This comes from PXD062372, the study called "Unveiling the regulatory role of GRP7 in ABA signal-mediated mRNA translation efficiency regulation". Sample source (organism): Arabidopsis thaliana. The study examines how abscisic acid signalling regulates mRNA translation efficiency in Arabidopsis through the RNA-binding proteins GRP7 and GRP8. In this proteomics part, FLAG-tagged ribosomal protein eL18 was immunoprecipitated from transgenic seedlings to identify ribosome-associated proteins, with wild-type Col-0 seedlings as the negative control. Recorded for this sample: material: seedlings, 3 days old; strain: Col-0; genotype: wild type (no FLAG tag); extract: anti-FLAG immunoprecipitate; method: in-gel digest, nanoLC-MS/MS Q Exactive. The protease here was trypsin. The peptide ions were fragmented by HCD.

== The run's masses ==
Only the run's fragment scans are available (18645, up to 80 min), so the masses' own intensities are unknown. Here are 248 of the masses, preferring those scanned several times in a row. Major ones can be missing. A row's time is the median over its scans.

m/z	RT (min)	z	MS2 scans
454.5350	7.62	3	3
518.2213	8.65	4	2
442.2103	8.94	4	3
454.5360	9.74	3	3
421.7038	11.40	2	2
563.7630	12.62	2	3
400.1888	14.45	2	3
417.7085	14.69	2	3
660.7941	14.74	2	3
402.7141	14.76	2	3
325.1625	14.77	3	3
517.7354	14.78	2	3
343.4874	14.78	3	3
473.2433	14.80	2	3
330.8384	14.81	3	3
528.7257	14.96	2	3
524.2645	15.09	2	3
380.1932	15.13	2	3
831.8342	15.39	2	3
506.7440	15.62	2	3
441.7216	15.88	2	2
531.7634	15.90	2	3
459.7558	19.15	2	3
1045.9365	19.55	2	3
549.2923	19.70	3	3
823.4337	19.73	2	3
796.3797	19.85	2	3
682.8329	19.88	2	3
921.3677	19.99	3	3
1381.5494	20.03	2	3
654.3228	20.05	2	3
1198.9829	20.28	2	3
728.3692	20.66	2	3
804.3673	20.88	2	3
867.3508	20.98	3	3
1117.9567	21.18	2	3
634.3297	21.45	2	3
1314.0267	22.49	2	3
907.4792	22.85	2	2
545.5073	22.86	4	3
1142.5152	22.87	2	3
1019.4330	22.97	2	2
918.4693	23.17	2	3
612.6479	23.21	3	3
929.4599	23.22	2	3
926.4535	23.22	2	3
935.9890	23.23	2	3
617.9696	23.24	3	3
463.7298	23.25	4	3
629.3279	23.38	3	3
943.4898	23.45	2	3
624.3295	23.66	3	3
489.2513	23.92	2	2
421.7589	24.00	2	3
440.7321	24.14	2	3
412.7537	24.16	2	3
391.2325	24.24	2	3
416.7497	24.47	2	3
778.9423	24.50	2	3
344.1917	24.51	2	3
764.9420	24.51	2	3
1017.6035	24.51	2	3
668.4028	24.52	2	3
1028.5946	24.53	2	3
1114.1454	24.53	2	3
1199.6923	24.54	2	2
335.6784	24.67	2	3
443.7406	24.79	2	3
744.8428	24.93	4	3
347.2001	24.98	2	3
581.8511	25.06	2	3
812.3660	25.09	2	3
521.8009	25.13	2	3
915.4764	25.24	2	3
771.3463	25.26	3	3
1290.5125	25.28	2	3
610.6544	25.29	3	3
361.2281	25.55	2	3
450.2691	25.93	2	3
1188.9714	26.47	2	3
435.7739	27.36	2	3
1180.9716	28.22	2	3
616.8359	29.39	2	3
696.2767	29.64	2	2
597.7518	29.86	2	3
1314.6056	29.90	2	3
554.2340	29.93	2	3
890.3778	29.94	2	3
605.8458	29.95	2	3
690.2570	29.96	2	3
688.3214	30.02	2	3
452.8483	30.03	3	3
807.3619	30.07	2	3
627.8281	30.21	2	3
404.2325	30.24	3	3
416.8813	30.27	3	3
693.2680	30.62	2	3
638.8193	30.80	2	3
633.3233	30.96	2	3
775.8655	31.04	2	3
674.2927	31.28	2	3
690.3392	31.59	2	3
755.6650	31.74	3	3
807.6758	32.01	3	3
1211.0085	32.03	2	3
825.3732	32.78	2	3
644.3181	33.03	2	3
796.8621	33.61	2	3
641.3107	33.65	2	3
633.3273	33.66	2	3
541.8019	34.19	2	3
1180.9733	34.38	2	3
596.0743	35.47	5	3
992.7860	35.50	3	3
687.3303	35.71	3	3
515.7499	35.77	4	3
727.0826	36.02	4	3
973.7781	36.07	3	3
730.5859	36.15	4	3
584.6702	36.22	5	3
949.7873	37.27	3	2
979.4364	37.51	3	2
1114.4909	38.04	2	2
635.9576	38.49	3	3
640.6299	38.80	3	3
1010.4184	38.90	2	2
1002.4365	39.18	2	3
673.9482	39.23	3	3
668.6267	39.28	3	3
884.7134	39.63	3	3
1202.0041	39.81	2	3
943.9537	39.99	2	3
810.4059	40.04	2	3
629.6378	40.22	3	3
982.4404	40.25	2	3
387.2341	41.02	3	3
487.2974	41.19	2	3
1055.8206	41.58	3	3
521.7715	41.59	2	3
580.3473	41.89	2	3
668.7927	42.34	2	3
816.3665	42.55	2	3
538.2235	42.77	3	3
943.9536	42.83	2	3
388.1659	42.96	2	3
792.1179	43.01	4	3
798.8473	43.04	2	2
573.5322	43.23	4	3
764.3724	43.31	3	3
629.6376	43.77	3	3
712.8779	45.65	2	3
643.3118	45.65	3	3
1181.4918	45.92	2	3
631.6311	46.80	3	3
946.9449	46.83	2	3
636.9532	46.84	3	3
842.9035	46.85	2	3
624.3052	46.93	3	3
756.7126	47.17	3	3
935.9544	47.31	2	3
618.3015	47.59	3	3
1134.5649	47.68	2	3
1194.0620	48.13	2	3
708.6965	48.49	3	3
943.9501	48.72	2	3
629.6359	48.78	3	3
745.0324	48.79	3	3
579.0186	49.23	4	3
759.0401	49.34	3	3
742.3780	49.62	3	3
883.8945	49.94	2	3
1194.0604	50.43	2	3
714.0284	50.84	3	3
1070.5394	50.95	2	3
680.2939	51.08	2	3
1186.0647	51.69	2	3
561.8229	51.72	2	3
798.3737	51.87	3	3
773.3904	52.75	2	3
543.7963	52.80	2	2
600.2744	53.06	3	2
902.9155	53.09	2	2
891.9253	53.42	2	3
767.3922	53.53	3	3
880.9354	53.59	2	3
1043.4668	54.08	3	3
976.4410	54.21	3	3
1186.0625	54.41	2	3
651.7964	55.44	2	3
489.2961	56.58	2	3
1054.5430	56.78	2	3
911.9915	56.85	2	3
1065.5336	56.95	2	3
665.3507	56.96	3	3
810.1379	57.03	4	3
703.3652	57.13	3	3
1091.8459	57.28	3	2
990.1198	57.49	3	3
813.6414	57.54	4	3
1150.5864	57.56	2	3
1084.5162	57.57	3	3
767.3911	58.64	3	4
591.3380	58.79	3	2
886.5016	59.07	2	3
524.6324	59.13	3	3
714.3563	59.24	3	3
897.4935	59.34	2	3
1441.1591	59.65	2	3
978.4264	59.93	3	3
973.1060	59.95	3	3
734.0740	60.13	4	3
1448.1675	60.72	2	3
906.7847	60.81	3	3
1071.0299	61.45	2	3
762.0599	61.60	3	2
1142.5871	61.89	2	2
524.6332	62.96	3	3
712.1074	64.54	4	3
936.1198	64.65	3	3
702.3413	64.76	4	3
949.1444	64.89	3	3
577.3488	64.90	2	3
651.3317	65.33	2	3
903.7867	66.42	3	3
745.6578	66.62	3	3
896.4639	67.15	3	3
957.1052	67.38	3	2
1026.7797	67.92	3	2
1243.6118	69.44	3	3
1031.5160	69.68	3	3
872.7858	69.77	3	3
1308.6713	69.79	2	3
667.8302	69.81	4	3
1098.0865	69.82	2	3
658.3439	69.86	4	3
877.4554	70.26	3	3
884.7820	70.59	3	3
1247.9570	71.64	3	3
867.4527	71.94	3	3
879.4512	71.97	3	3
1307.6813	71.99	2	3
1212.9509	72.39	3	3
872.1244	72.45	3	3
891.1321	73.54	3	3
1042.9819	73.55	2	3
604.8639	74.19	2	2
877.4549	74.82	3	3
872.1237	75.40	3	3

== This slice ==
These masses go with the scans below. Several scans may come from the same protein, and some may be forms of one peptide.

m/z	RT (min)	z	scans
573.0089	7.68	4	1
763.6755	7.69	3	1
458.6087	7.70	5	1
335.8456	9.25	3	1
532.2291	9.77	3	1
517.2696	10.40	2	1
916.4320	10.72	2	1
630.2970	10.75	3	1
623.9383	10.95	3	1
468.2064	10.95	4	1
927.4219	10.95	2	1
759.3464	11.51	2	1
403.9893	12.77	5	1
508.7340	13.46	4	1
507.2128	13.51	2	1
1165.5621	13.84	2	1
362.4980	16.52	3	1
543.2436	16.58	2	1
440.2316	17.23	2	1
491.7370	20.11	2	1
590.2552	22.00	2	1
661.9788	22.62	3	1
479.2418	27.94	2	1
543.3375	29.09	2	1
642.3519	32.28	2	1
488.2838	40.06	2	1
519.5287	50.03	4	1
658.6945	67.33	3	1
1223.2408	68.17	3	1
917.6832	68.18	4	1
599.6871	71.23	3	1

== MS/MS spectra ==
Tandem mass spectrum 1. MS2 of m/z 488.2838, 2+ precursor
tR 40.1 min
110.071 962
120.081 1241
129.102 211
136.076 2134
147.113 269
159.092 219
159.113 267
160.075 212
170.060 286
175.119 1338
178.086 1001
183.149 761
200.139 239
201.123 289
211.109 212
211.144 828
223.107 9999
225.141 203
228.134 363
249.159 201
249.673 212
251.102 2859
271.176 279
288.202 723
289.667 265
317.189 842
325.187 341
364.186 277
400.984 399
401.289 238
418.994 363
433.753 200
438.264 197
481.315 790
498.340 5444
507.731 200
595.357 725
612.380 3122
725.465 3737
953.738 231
Candidate: SYLNPILR, leaning
Assignments:
- Y immonium, 136.076
- y1, 175.119
- internal PI-CO, 183.149
- internal LN-CO, 200.139
- internal PI, 211.144
- a2, 223.107
- internal LN, 228.134
- y4++, 249.673
- b2, 251.102
- y2-NH3, 271.176
- y2, 288.202
- internal LNP, 325.187
- b3, 364.186
- y3, 401.289
- y4-NH3, 481.315
- y4, 498.340
- y5-NH3, 595.357
- y5, 612.380
- y6, 725.465

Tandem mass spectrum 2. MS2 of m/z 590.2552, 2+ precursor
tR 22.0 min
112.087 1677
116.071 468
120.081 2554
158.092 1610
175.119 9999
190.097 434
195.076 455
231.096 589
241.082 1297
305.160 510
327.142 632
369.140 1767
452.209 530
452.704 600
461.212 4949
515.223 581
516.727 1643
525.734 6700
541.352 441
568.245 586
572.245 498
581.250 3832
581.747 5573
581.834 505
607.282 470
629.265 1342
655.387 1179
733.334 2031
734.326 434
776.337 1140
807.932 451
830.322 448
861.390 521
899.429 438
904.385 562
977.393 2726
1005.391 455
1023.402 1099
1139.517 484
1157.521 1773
Candidate: unidentified

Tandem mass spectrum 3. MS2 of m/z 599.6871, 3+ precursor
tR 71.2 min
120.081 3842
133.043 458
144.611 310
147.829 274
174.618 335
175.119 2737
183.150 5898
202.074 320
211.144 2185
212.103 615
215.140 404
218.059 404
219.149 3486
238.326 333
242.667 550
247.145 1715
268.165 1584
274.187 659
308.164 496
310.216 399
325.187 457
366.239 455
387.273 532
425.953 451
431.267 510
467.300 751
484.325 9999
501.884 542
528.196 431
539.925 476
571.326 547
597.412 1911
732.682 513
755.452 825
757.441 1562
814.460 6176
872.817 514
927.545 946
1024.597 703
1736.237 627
Candidate: FVIQTLAPLGC(+57.02)LPIVR, confident
Source protein: Inactive GDSL esterase/lipase-like protein 23 (GLL23, Q8W4H8) (or a close relative)
Assignments:
- F immonium, 120.081
- C(cam) immonium, 133.043
- y1, 175.119
- internal PL-CO, 183.150
- internal PL, 211.144
- internal TL, 215.140
- internal GC(+57.02), 218.059
- a2, 219.149
- y4++, 242.667
- b2, 247.145
- internal PLG, 268.165
- y2, 274.187
- internal PIV, 310.216
- y3, 387.273
- y4-NH3, 467.300
- y4, 484.325
- b5-H2O, 571.326
- y5, 597.412
- b7-H2O, 755.452
- y6, 757.441
- y7, 814.460
- y8, 927.545
- y9, 1024.597

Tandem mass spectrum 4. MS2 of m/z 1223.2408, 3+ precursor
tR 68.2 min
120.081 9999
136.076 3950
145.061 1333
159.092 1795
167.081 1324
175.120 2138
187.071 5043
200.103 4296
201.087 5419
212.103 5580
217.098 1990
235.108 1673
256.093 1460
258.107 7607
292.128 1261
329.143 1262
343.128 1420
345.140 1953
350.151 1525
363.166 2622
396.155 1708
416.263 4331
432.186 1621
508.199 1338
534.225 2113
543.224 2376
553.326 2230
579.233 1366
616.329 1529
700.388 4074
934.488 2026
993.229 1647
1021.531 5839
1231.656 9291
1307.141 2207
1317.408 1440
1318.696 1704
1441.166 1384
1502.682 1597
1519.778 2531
Candidate: FSSGEAQYWPNYGSTATTTVSNSPISSFFHQLR, fairly confident
Source protein: Oleosin family protein (At3g18570, Q9LII2)
Assignments:
- F immonium, 120.081
- Y immonium, 136.076
- internal SG, 145.061
- W immonium, 159.092
- y1, 175.120
- internal GE, 187.071
- internal AQ, 200.103
- internal EA, 201.087
- internal PN, 212.103
- b2-H2O, 217.098
- b2, 235.108
- internal GEA, 258.107
- internal QY, 292.128
- internal EAQ, 329.143
- internal SGEA, 345.140
- internal YW, 350.151
- internal AQY, 363.166
- y3, 416.263
- internal PNYG, 432.186
- b5, 508.199
- y4, 553.326
- b6, 579.233
- y10++, 616.329
- y5, 700.388
- y7, 934.488
- y8, 1021.531
- y10, 1231.656
- y11, 1318.696
- y13, 1519.778

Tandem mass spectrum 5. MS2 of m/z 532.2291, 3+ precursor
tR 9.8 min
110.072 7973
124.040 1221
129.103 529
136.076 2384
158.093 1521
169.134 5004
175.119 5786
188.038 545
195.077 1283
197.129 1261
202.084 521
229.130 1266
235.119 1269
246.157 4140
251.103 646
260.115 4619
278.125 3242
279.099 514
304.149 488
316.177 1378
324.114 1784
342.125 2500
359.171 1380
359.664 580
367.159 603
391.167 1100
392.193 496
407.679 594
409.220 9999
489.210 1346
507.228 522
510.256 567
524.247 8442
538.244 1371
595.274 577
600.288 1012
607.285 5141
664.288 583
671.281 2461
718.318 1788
Candidate: GM(+15.99)HPVGSNQM(+15.99)DYAR, confident
Source protein: Oleosin family protein (At3g18570, Q9LII2)
Assignments:
- H immonium, 110.072
- Y immonium, 136.076
- y1-NH3, 158.093
- internal PV-CO, 169.134
- y1, 175.119
- internal PV, 197.129
- internal SN, 202.084
- y2-NH3, 229.130
- internal HP, 235.119
- y2, 246.157
- internal DY-CO, 251.103
- b3-CH4SO, 278.125
- internal DY, 279.099
- b3-H2O, 324.114
- b3, 342.125
- y6-H2O++, 391.167
- y3-NH3, 392.193
- y3, 409.220
- y4, 524.247
- b5, 538.244
- y5-CH4SO, 607.285
- b7-H2O, 664.288
- y5, 671.281

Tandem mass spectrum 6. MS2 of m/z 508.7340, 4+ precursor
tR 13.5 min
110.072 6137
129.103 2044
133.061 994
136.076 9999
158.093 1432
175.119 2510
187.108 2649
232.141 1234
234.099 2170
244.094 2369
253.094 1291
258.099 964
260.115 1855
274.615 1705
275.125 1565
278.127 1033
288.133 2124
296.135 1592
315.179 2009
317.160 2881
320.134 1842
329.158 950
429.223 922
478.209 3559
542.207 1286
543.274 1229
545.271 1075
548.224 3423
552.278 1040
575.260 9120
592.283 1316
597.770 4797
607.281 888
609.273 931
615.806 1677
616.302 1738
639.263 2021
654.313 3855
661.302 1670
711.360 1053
Candidate: GTHHDIIGRDQYPM(+31.99)M(+15.99)GR, fairly confident
Source protein: Oleosin 18.5 kDa (At4g25140, P29525)
Assignments:
- H immonium, 110.072
- Y immonium, 136.076
- y1-NH3, 158.093
- y1, 175.119
- y2, 232.141
- internal DQ, 244.094
- internal HD, 253.094
- b5++, 274.615
- internal HH, 275.125
- b3-H2O, 278.127
- y5-CH4SO++, 288.133
- b3, 296.135
- y3-CH4SO, 315.179
- y5++, 320.134
- internal GRD, 329.158
- y4-CH4SO, 478.209
- y4, 542.207
- b5, 548.224
- y5-CH4SO, 575.260
- b11++, 615.806
- b11++ isotope, 616.302
- y5, 639.263
- b6, 661.302

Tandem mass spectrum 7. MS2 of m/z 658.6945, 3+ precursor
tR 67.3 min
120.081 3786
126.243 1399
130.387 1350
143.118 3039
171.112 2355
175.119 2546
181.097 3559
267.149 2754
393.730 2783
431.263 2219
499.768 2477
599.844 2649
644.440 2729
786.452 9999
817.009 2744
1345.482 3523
Candidate: GLPTLFFISPDPSKDAIR, tentative
Source protein: Thioredoxin-like protein CITRX, chloroplastic (CITRX, Q9M7X9), if the peptide is right
Assignments:
- F immonium, 120.081
- a2, 143.118
- b2, 171.112
- y1, 175.119
- y7++, 393.730
- y9++, 499.768
- y7, 786.452

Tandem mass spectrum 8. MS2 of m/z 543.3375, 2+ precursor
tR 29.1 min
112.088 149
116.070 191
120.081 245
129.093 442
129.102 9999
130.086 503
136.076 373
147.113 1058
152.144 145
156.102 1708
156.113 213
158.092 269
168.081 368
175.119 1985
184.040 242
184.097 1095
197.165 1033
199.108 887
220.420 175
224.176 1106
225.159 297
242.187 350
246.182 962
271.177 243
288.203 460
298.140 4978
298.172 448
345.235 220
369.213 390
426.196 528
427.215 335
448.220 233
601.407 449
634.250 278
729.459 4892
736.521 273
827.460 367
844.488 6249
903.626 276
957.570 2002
Candidate: KLDQKNIVK, confident
Source protein: Structural maintenance of chromosomes flexible hinge domain-containing protein GMI1 (GMI1, F4KFS5)
Assignments:
- y1-H2O, 129.102
- y1-NH3, 130.086
- y1, 147.113
- b2-H2O, 224.176
- b2-NH3, 225.159
- b2, 242.187
- y2, 246.182
- y5, 601.407
- y6, 729.459
- y7-NH3, 827.460
- y7, 844.488
- y8, 957.570

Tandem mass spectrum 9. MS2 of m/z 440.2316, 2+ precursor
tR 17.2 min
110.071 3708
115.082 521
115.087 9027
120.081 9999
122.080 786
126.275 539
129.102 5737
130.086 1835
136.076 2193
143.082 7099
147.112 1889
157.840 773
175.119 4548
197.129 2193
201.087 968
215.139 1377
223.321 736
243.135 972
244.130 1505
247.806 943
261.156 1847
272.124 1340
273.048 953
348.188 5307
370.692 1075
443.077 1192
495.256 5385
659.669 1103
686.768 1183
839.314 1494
Candidate: AAEIFSNK, fairly confident
Source protein: Glutamine synthetase, chloroplastic/mitochondrial (GLN2, Q43127)
Assignments:
- a2, 115.087
- F immonium, 120.081
- y1-H2O, 129.102
- y1-NH3, 130.086
- b2, 143.082
- y1, 147.112
- internal AE, 201.087
- internal EI-CO, 215.139
- internal EI, 243.135
- a3, 244.130
- y2, 261.156
- b3, 272.124
- y3, 348.188
- y4, 495.256

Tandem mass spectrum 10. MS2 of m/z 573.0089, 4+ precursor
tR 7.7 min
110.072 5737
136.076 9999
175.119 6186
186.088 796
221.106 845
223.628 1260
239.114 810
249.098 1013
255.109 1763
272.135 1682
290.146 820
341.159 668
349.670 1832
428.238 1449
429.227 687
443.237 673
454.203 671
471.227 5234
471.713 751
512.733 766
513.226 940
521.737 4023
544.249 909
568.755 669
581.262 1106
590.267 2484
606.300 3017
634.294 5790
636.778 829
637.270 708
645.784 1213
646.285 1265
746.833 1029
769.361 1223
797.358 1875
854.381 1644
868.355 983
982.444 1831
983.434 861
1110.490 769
Candidate: DRAQYYGQQHTGGEHDRDR, confident
Source protein: Oleosin 18.5 kDa (At4g25140, P29525)
Assignments:
- H immonium, 110.072
- Y immonium, 136.076
- y1, 175.119
- internal GQ, 186.088
- y3++, 223.628
- internal HT, 239.114
- b2-NH3, 255.109
- b2, 272.135
- y2, 290.146
- y5-NH3++, 341.159
- y5++, 349.670
- y3-H2O, 428.238
- a4, 443.237
- b4-NH3, 454.203
- b4, 471.227
- y9-H2O++, 512.733
- y9-NH3++, 513.226
- y9++, 521.737
- y4-NH3, 544.249
- precursor-NH3++++, 568.755
- y10-H2O++, 581.262
- y10++, 590.267
- a5, 606.300
- b5, 634.294
- y11-NH3++, 645.784
- y11-NH3++ isotope, 646.285
- y13++, 746.833
- a6, 769.361
- b6, 797.358
- b7, 854.381
- b8, 982.444
- b9, 1110.490

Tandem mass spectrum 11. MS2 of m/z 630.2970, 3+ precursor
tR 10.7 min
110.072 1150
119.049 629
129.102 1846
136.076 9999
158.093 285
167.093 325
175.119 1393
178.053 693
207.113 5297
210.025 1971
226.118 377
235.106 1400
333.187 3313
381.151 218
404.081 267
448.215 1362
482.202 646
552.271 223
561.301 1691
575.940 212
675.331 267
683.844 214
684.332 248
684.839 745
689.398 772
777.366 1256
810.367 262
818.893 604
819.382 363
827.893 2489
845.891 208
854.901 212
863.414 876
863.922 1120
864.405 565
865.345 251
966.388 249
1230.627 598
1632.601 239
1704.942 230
Candidate: YATGEHPQGSD(+57.02)KLDSAR, tentative; alternatively YATGEH(+57.02)PQGSDKLDSAR, doubtful
Source protein: Oleosin 18.5 kDa (At4g25140, P29525), if the peptide is right
Assignments (best match):
- H immonium, 110.072
- Y immonium, 136.076
- y1-NH3, 158.093
- y1, 175.119
- a2, 207.113
- internal PQ, 226.118
- b2, 235.106
- y3, 333.187
- y4, 448.215
- y5, 561.301
- y16+++, 575.940
- y12-H2O++, 675.331
- y12++, 684.332
- y6, 689.398
- y14++, 777.366
- y15-H2O++, 818.893
- y15-NH3++, 819.382
- y15++, 827.893
- y16-NH3++, 854.901
- y16++, 863.414
- y16++ isotope, 863.922
- y11, 1230.627

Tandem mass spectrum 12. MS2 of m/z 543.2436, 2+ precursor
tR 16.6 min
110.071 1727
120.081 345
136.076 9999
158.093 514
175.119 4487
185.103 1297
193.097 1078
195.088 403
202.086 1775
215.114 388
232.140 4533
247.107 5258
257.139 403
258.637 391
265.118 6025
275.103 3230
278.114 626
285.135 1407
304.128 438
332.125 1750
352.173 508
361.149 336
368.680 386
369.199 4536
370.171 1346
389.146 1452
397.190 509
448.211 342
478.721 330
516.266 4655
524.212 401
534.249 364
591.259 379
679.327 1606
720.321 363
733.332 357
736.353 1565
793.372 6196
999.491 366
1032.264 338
Candidate: EYGGYFHGR, confident
Source protein: Oleosin family protein (At3g18570, Q9LII2)
Assignments:
- H immonium, 110.071
- F immonium, 120.081
- Y immonium, 136.076
- y1-NH3, 158.093
- y1, 175.119
- internal HG, 195.088
- y2-NH3, 215.114
- y2, 232.140
- internal FH-CO, 257.139
- y4++, 258.637
- a2, 265.118
- b2-H2O, 275.103
- internal YGG, 278.114
- internal FH, 285.135
- b3-H2O, 332.125
- y3-NH3, 352.173
- y6++, 368.680
- y3, 369.199
- b4-H2O, 389.146
- y7++, 397.190
- y8++, 478.721
- y4, 516.266
- y5, 679.327
- y6, 736.353
- y7, 793.372

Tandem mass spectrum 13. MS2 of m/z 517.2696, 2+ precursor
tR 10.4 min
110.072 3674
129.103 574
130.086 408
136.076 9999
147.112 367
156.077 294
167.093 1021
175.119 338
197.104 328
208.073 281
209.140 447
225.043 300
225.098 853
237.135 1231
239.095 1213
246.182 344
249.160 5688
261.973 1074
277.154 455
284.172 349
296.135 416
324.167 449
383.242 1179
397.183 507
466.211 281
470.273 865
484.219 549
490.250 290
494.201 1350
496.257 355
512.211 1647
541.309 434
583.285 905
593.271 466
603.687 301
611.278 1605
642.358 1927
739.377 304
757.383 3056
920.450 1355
Candidate: IYDTASHVK, confident
Source protein: Oleosin family protein (At3g18570, Q9LII2)
Assignments:
- H immonium, 110.072
- y1-H2O, 129.103
- y1-NH3, 130.086
- Y immonium, 136.076
- y1, 147.112
- internal SH-CO, 197.104
- internal HV-CO, 209.140
- internal SH, 225.098
- internal HV, 237.135
- y2, 246.182
- a2, 249.160
- b2, 277.154
- internal ASH, 296.135
- internal SHV, 324.167
- y3, 383.242
- internal TASH, 397.183
- y4, 470.273
- y5, 541.309
- y6, 642.358
- y7-H2O, 739.377
- y7, 757.383
- y8, 920.450

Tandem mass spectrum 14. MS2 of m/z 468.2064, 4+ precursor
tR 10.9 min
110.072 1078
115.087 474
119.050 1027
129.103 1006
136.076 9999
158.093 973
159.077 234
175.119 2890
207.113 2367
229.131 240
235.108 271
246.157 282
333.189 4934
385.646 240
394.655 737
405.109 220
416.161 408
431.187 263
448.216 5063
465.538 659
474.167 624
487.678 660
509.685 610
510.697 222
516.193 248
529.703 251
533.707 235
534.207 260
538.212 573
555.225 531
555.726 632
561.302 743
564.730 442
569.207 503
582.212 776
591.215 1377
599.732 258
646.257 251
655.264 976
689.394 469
Candidate: YATGEHPQGSDKLDSAR and a calcium ion in place of two protons (+37.947 Da), position not fixed by the fragments, fairly confident
Source protein: Oleosin 18.5 kDa (At4g25140, P29525)
Assignments:
- H immonium, 110.072
- Y immonium, 136.076
- y1-NH3, 158.093
- internal TG, 159.077
- y1, 175.119
- a2, 207.113
- y2-NH3, 229.131
- b2, 235.108
- y2, 246.157
- y3, 333.189
- y4-NH3, 431.187
- y4, 448.216
- y5, 561.302
- b11-H2O++, 582.212
- b11++, 591.215
- b12-H2O++, 646.257
- b12++, 655.264
- y6, 689.394

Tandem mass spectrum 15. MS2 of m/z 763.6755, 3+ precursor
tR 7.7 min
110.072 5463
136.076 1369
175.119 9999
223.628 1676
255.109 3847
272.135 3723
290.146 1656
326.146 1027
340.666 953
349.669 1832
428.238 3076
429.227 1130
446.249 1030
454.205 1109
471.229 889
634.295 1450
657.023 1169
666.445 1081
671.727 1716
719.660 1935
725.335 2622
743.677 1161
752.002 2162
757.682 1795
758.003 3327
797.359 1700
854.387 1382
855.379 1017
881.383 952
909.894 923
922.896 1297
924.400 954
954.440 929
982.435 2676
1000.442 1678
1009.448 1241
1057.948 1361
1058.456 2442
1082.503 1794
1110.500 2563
Same neutral mass as scan 10, in a different charge state and at about the same time. Recurring here: scan 10's b6, b7, b8, b9, y1, y2, y3++ and y5++.
Candidate: DRAQYYGQQHTGGEHDRDR, confident
Source protein: Oleosin 18.5 kDa (At4g25140, P29525)
Assignments:
- H immonium, 110.072
- Y immonium, 136.076
- y1, 175.119
- y3++, 223.628
- b2-NH3, 255.109
- b2, 272.135
- y2, 290.146
- b3-NH3, 326.146
- y5-H2O++, 340.666
- y5++, 349.669
- y3-H2O, 428.238
- y3-NH3, 429.227
- y3, 446.249
- b4-NH3, 454.205
- b4, 471.229
- b5, 634.295
- y18+++, 725.335
- precursor-H2O+++, 757.682
- precursor-NH3+++, 758.003
- b6, 797.359
- b7, 854.387
- y15++, 909.894
- y8-NH3, 924.400
- a8, 954.440
- b8, 982.435
- b17++, 1000.442
- y17++, 1009.448
- b18++, 1057.948
- b18++ isotope, 1058.456
- a9, 1082.503
- b9, 1110.500

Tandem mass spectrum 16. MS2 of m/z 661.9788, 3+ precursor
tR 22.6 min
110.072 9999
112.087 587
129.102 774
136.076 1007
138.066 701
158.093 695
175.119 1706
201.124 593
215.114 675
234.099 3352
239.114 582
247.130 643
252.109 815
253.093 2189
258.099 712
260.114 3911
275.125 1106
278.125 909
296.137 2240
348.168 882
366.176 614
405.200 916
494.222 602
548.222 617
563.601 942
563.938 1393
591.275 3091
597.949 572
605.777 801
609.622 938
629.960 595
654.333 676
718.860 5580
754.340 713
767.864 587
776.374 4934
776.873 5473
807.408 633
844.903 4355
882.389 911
Against scan 6, the neutral mass is about 47.99 Da lighter. Shared peaks include scan 6's b3, b5 and y1. Shifted by that mass: scan 6's y4 to 494.222, y5 to 591.275.
Candidate: GTHHDIIGRDQYPMMGR, confident
Source protein: Oleosin 18.5 kDa (At4g25140, P29525)
Assignments:
- H immonium, 110.072
- R-NH3 immonium, 112.087
- Y immonium, 136.076
- y1-NH3, 158.093
- y1, 175.119
- y2-NH3, 215.114
- internal TH, 239.114
- internal HH-CO, 247.130
- internal HD, 253.093
- internal HH, 275.125
- b3-H2O, 278.125
- b3, 296.137
- internal HDI, 366.176
- y4, 494.222
- b5, 548.222
- y5, 591.275
- y10++, 605.777
- y12++, 718.860
- y6, 754.340
- y13-NH3++, 767.864
- y13++, 776.374
- y13++ isotope, 776.873
- y14++, 844.903
- y7, 882.389

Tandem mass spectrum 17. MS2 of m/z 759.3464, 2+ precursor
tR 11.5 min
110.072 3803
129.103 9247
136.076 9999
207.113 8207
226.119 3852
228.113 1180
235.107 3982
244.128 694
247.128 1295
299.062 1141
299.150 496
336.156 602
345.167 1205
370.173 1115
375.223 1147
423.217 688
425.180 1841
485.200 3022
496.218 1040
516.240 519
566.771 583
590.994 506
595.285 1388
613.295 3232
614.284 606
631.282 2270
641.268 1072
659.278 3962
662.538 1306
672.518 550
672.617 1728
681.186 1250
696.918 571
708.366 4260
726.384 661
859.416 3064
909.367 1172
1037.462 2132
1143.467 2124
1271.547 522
Candidate: YATGEHPQGSDKLD, leaning
Source protein: Oleosin 18.5 kDa (At4g25140, P29525), if the peptide is right
Assignments:
- H immonium, 110.072
- Y immonium, 136.076
- a2, 207.113
- internal PQ, 226.119
- b2, 235.107
- internal DK, 244.128
- y2, 247.128
- b3, 336.156
- internal PQGS, 370.173
- y3, 375.223
- internal TGEH, 425.180
- internal PQGSD, 485.200
- internal PQGSDK, 613.295
- a6, 631.282
- b6-H2O, 641.268
- b6, 659.278
- y8, 859.416
- b11, 1143.467
- b12, 1271.547

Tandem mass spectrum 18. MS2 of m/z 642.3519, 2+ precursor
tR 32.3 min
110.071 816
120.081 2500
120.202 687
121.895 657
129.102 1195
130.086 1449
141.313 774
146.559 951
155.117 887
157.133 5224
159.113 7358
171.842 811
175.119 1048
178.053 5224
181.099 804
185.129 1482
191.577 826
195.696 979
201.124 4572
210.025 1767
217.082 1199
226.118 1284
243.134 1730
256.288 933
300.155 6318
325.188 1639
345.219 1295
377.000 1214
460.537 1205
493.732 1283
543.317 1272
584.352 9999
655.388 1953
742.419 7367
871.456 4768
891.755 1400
Candidate: LADLESAPAAVAR, confident
Source protein: phosphoenolpyruvate carboxylase (AT9943_LOCUS9249, A0A7G2EJX0)
Assignments:
- a2, 157.133
- y1, 175.119
- b2, 185.129
- internal ES, 217.082
- internal LE, 243.134
- b3, 300.155
- y6, 584.352
- y7, 655.388
- y8, 742.419
- y9, 871.456

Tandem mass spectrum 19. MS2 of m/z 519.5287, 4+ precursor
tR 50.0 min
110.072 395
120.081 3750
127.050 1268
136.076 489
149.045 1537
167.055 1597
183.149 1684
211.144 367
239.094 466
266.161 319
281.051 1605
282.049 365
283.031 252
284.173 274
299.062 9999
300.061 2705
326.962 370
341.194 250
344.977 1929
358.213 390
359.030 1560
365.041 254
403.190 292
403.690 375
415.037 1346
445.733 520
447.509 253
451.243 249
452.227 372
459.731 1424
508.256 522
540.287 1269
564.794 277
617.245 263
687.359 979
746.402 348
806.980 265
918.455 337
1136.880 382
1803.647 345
Candidate: GDGGGRPHALPIFLFAQGHK, fairly confident
Source protein: TRAF-like family protein (At5g26280, A0A1P8BA53)
Assignments:
- H immonium, 110.072
- F immonium, 120.081
- y2-H2O, 266.161
- y2, 284.173
- y3, 341.194
- internal PIF, 358.213
- b9++, 403.190
- y4-H2O, 451.243
- y4-NH3, 452.227
- b10++, 459.731
- b11++, 508.256
- y5, 540.287
- b12++, 564.794
- y6, 687.359
- b10, 918.455

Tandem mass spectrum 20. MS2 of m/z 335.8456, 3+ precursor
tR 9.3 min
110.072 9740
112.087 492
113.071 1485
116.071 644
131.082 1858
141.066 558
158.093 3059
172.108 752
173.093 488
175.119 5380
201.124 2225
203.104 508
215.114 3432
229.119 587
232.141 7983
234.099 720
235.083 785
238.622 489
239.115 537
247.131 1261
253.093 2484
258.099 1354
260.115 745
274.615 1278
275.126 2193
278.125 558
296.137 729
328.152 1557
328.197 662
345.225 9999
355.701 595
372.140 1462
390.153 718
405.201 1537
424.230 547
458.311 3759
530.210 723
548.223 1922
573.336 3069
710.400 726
Against scan 16, the neutral mass is about 978.40 Da lighter. Recurring here: scan 16's b3, b5 and y1. Shifted by that mass, divided by the ion's charge: that scan's y14++ to 355.701 (y6++ here).
Candidate: GTHHDIIGR, confident
Source protein: Oleosin 18.5 kDa (At4g25140, P29525)
Assignments:
- H immonium, 110.072
- R-NH3 immonium, 112.087
- a2, 131.082
- b2-H2O, 141.066
- y1-NH3, 158.093
- y1, 175.119
- internal DI-CO, 201.124
- y2-NH3, 215.114
- internal DI, 229.119
- y2, 232.141
- internal TH, 239.115
- internal HH-CO, 247.131
- internal HD, 253.093
- b5++, 274.615
- internal HH, 275.126
- b3-H2O, 278.125
- b3, 296.137
- y3-NH3, 328.197
- y3, 345.225
- y6++, 355.701
- internal HHD, 390.153
- y7++, 424.230
- y4, 458.311
- b5-H2O, 530.210
- b5, 548.223
- y5, 573.336
- y6, 710.400

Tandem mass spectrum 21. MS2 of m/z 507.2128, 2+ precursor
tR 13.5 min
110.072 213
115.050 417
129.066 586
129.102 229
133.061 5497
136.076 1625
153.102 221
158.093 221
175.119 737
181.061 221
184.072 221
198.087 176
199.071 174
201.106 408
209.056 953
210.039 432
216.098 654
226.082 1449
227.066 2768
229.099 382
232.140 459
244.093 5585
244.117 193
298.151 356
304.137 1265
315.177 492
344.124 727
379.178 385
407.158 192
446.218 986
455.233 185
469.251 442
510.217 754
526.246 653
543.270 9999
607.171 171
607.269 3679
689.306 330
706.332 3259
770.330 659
Candidate: DQYPMM(+15.99)GR, leaning; alternatively DQYPM(+15.99)MGR, doubtful
Source protein: Oleosin 18.5 kDa (At4g25140, P29525)
Assignments (best match):
- Y immonium, 136.076
- y1-NH3, 158.093
- y1, 175.119
- internal PM-CO, 201.106
- a2, 216.098
- b2-H2O, 226.082
- b2-NH3, 227.066
- internal PM, 229.099
- y2, 232.140
- b2, 244.093
- y5++, 304.137
- y3-CH4SO, 315.177
- y3, 379.178
- b3, 407.158
- y4-CH4SO, 446.218
- y4, 510.217
- y5-CH4SO, 543.270
- y5, 607.269
- y6-CH4SO, 706.332
- y6, 770.330

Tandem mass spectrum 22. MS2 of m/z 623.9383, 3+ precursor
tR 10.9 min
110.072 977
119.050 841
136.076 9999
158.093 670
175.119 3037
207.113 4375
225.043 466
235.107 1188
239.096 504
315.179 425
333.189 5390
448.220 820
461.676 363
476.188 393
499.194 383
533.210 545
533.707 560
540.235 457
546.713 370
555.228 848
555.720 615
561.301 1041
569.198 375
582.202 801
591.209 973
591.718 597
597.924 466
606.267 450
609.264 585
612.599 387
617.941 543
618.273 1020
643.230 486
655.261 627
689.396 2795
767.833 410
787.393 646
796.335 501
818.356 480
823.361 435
Same neutral mass as scan 14, at another charge and at about the same time. Shared peaks include scan 14's b2, b11++, b12++, y1, y3, y4, y5 and y6.
Candidate: YATGEHPQGSDKLDSAR, carrying a calcium ion in place of two protons (+37.947 Da) at an undetermined site, fairly confident
Source protein: Oleosin 18.5 kDa (At4g25140, P29525)
Assignments:
- H immonium, 110.072
- Y immonium, 136.076
- y1-NH3, 158.093
- y1, 175.119
- a2, 207.113
- b2, 235.107
- y3-H2O, 315.179
- y3, 333.189
- y4, 448.220
- b8++, 461.676
- y5, 561.301
- b11++, 591.209
- precursor-H2O+++, 617.941
- precursor-H2O+++ isotope, 618.273
- b12++, 655.261
- y6, 689.396
- y14++, 767.833
- y7-NH3, 787.393
- y15++, 818.356

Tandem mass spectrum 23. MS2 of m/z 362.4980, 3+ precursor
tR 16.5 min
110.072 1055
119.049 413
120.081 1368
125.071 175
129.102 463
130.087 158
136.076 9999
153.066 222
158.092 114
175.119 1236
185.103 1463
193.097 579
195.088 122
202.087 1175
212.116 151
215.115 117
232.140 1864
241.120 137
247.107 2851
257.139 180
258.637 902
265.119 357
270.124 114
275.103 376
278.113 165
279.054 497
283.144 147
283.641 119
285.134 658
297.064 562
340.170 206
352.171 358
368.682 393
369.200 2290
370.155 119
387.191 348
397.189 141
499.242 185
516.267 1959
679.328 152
The same neutral mass as scan 12, in a different charge state and at about the same time. The peaks in common include that scan's y1, y2, y3, y4, y4++, y5, y6++ and y7++.
Candidate: EYGGYFHGR, confident
Source protein: Oleosin family protein (At3g18570, Q9LII2)
Assignments:
- H immonium, 110.072
- F immonium, 120.081
- Y immonium, 136.076
- y1-NH3, 158.092
- y1, 175.119
- y3++, 185.103
- internal HG, 195.088
- y2-NH3, 215.115
- y2, 232.140
- internal FH-CO, 257.139
- y4++, 258.637
- a2, 265.119
- b2-H2O, 275.103
- internal YGG, 278.113
- internal FH, 285.134
- y5++, 340.170
- y3-NH3, 352.171
- y6++, 368.682
- y3, 369.200
- y7++, 397.189
- y4-NH3, 499.242
- y4, 516.267
- y5, 679.328

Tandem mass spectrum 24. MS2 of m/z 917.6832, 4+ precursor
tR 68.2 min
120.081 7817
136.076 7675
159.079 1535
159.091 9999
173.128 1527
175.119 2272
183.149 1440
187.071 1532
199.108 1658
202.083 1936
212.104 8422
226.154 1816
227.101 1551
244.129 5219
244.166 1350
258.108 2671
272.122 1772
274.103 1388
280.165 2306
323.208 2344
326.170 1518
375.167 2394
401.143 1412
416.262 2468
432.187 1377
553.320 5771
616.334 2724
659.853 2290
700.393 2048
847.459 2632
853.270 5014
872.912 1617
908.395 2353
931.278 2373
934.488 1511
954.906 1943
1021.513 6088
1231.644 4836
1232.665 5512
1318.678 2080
The same neutral mass as scan 4, in a different charge state and at about the same time. Recurring here: scan 4's y3, y4, y5, y7, y8, y10, y10++ and y11.
Candidate: FSSGEAQYWPNYGSTATTTVSNSPISSFFHQLR, fairly confident
Source protein: Oleosin family protein (At3g18570, Q9LII2)
Assignments:
- F immonium, 120.081
- Y immonium, 136.076
- W immonium, 159.091
- y1, 175.119
- internal GE, 187.071
- internal SN, 202.083
- internal PN, 212.104
- internal GEA, 258.108
- internal SGE, 274.103
- internal PNY, 375.167
- y3, 416.262
- internal PNYG, 432.187
- y4, 553.320
- y10++, 616.334
- y11++, 659.853
- y5, 700.393
- y6, 847.459
- y7, 934.488
- y8, 1021.513
- y10, 1231.644
- y11, 1318.678

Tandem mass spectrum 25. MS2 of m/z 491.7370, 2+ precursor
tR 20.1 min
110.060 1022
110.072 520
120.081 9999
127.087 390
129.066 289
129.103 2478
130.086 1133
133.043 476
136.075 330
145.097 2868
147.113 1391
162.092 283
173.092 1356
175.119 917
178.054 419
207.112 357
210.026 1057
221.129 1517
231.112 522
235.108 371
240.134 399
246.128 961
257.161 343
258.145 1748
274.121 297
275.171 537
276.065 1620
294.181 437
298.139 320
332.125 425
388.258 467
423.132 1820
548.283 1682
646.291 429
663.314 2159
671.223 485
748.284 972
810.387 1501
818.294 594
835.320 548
Candidate: ATFDC(+57.02)LQK, confident
Source protein: Small ribosomal subunit protein uS5y/uS5u/uS5v (RPS2B, Q93VB8) (or a close relative)
Assignments:
- F immonium, 120.081
- y1-H2O, 129.103
- y1-NH3, 130.086
- C(cam) immonium, 133.043
- a2, 145.097
- y1, 147.113
- b2, 173.092
- internal C(+57.02)L-CO, 246.128
- y2-H2O, 257.161
- y2-NH3, 258.145
- internal C(+57.02)L, 274.121
- y2, 275.171
- internal DC(+57.02), 276.065
- y3, 388.258
- internal FDC(+57.02), 423.132
- y4, 548.283
- y5-NH3, 646.291
- y5, 663.314
- y6, 810.387

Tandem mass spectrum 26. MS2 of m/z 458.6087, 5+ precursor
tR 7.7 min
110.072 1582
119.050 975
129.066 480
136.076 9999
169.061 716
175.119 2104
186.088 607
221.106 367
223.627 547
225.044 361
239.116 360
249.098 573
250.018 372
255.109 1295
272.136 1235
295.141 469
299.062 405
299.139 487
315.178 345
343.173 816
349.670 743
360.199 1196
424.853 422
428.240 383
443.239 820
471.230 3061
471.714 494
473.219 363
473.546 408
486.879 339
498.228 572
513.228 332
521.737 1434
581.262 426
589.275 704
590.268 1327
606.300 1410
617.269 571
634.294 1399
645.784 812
Same neutral mass as scan 10, at another charge and at about the same time. Recurring here: scan 10's b2, b4, b5, y1, y3++, y5++, y9++ and y10++.
Candidate: DRAQYYGQQHTGGEHDRDR, confident
Source protein: Oleosin 18.5 kDa (At4g25140, P29525)
Assignments:
- H immonium, 110.072
- Y immonium, 136.076
- y1, 175.119
- internal GQ, 186.088
- y3++, 223.627
- internal HT, 239.116
- b2-NH3, 255.109
- b2, 272.136
- a3, 315.178
- b3, 343.173
- y5++, 349.670
- y3-H2O, 428.240
- a4, 443.239
- b4, 471.230
- y13+++, 498.228
- y9-NH3++, 513.228
- y9++, 521.737
- y10-H2O++, 581.262
- y10++, 590.268
- a5, 606.300
- b5-NH3, 617.269
- b5, 634.294
- y11-NH3++, 645.784

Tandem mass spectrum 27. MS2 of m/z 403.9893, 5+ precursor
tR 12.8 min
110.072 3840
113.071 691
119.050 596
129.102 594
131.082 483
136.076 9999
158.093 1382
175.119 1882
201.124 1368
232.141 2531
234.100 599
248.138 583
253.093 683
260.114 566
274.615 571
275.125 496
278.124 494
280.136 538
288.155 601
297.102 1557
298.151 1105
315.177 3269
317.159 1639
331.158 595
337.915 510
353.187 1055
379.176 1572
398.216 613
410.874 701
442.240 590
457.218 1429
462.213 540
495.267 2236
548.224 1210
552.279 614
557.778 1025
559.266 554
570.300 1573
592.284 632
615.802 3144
Relative to scan 6, the neutral mass is about 16.00 Da lighter. Shared peaks include that scan's b5, b5++, b11++, y1 and y2.
Candidate: GTHHDIIGRDQYPM(+15.99)M(+15.99)GR, fairly confident
Source protein: Oleosin 18.5 kDa (At4g25140, P29525)
Assignments:
- H immonium, 110.072
- a2, 131.082
- Y immonium, 136.076
- y1-NH3, 158.093
- y1, 175.119
- y2, 232.141
- internal HD, 253.093
- b5++, 274.615
- internal HH, 275.125
- b3-H2O, 278.124
- y3-CH4SO, 315.177
- b6++, 331.158
- y3, 379.176
- b11+++, 410.874
- internal IGRD, 442.240
- internal GRDQ, 457.218
- y4-CH4SO, 462.213
- b5, 548.224
- y5-CH4SO, 559.266
- b11++, 615.802

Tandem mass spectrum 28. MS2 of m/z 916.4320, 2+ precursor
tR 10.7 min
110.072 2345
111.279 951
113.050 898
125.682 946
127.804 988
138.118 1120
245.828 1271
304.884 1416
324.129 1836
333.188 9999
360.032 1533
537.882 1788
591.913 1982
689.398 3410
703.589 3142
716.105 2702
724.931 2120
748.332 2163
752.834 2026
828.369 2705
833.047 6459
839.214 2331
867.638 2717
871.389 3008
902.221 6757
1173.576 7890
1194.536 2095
Candidate: YATGEHPQGSDKLDSAR, tentative
Source protein: Oleosin 18.5 kDa (At4g25140, P29525), if the peptide is right
Assignments:
- H immonium, 110.072
- internal GEH, 324.129
- y3, 333.188
- y6, 689.398
- y11, 1173.576

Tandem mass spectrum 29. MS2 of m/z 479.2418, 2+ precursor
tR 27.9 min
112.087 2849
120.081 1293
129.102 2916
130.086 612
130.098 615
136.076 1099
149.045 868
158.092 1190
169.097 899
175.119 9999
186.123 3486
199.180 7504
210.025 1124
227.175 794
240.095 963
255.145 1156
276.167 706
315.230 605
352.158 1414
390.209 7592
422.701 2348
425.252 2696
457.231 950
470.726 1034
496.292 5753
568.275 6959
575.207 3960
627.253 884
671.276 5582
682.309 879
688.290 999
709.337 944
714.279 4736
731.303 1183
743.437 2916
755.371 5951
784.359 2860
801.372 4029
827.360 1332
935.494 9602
Candidate: IIGFDNTR with a sodium ion in place of a proton (+21.982 Da); the site is not settled, fairly confident
Source protein: Ribulose bisphosphate carboxylase small subunit 3B, chloroplastic (RBCS-3B, P10798) (or a close relative)
Assignments:
- R-NH3 immonium, 112.087
- F immonium, 120.081
- y1-NH3, 158.092
- y1, 175.119
- a2, 199.180
- b2, 227.175
- y2, 276.167
- y3, 390.209
- y7++, 422.701
- precursor-NH3++, 470.726
- b5, 568.275
- y6-NH3, 714.279
- y6, 731.303
- y7-NH3, 827.360

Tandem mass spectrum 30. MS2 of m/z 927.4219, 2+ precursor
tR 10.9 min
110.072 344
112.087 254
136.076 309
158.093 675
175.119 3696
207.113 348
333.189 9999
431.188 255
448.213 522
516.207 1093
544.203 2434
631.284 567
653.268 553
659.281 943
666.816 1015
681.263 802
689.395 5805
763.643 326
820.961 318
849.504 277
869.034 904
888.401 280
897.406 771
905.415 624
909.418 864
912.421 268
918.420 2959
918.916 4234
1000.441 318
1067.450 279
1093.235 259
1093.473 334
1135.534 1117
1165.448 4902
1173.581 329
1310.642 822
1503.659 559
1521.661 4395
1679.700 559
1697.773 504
Candidate: YATGEHPQGSDKLDSAR, carrying a sodium ion in place of a proton (+21.982 Da) at an undetermined site, tentative
Source protein: Oleosin 18.5 kDa (At4g25140, P29525), if the peptide is right
Assignments:
- H immonium, 110.072
- R-NH3 immonium, 112.087
- Y immonium, 136.076
- y1-NH3, 158.093
- y1, 175.119
- a2, 207.113
- y3, 333.189
- y4-NH3, 431.188
- y4, 448.213
- a5, 516.207
- b5, 544.203
- a6, 653.268
- b6, 681.263
- y6, 689.395
- precursor-H2O++, 918.420
- precursor-NH3++, 918.916
- b11, 1165.448
- y11, 1173.581
- y12, 1310.642
- b14-H2O, 1503.659
- b14, 1521.661
- b16, 1679.700

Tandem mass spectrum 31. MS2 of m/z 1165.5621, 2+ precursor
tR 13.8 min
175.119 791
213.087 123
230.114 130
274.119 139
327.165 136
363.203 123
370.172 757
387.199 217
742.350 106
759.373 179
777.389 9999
Candidate: unknown

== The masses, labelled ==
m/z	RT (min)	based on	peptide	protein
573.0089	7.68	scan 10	DRAQYYGQQHTGGEHDRDR	At4g25140
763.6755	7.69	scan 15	DRAQYYGQQHTGGEHDRDR	At4g25140
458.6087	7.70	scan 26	DRAQYYGQQHTGGEHDRDR	At4g25140
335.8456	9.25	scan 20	GTHHDIIGR	At4g25140
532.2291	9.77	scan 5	GM(+15.99)HPVGSNQM(+15.99)DYAR	Oleosin family protein (Q9LII2)
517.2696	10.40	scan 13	IYDTASHVK	Oleosin family protein (Q9LII2)
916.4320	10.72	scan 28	YATGEHPQGSDKLDSAR (uncertain)	At4g25140, if the peptide is right
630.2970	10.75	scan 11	YATGEHPQGSD(+57.02)KLDSAR (uncertain)	At4g25140, if the peptide is right
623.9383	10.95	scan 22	YATGEHPQGSDKLDSAR with a calcium ion in place of two protons (+37.947 Da); the site is not settled	At4g25140
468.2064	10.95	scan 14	YATGEHPQGSDKLDSAR + a calcium ion in place of two protons (+37.947 Da) (site open)	At4g25140
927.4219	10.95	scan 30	YATGEHPQGSDKLDSAR + a sodium ion in place of a proton (+21.982 Da) (site open) (only a guess)	At4g25140, if the peptide is right
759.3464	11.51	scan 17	YATGEHPQGSDKLD (uncertain)	At4g25140, if the peptide is right
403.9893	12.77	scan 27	GTHHDIIGRDQYPM(+15.99)M(+15.99)GR	At4g25140
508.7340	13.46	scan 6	GTHHDIIGRDQYPM(+31.99)M(+15.99)GR	At4g25140
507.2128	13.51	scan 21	DQYPMM(+15.99)GR (site uncertain)	At4g25140
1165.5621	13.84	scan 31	unknown	-
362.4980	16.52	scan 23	EYGGYFHGR	Oleosin family protein (Q9LII2)
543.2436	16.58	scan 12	EYGGYFHGR	Oleosin family protein (Q9LII2)
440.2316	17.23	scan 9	AAEIFSNK	GLN2
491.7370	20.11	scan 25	ATFDC(+57.02)LQK	RPS2B (or a close relative)
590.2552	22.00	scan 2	unknown	-
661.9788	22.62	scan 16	GTHHDIIGRDQYPMMGR	At4g25140
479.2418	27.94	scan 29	IIGFDNTR, carrying a sodium ion in place of a proton (+21.982 Da) at an undetermined site	RBCS-3B (or a close relative)
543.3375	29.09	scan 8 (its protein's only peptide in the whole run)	KLDQKNIVK	GMI1 (rests on one peptide)
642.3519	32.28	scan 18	LADLESAPAAVAR	phosphoenolpyruvate carboxylase (A0A7G2EJX0)
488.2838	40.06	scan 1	SYLNPILR (uncertain)	-
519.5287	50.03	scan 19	GDGGGRPHALPIFLFAQGHK	TRAF-like family protein (A0A1P8BA53)
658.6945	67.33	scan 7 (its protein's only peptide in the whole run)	GLPTLFFISPDPSKDAIR (uncertain)	CITRX, if the peptide is right (rests on one peptide)
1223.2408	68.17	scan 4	FSSGEAQYWPNYGSTATTTVSNSPISSFFHQLR	Oleosin family protein (Q9LII2)
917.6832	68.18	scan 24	FSSGEAQYWPNYGSTATTTVSNSPISSFFHQLR	Oleosin family protein (Q9LII2)
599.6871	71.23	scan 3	FVIQTLAPLGC(+57.02)LPIVR	GLL23 (or a close relative)

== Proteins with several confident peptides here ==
- Scans 4, 5, 12, 13, 23 and 24: 4 peptides of Oleosin family protein (At3g18570, Q9LII2). These scans cover residues 5-37, 121-134, 137-145 and 150-158 of its 166 residues.
- Scans 6, 10, 14, 15, 16, 20, 21, 22, 26 and 27: 5 peptides of Oleosin 18.5 kDa (At4g25140, P29525). These scans cover residues 7-23, 119-135 and 147-165 of its 173 residues. Scans 11, 17, 28 and 30 may belong here too.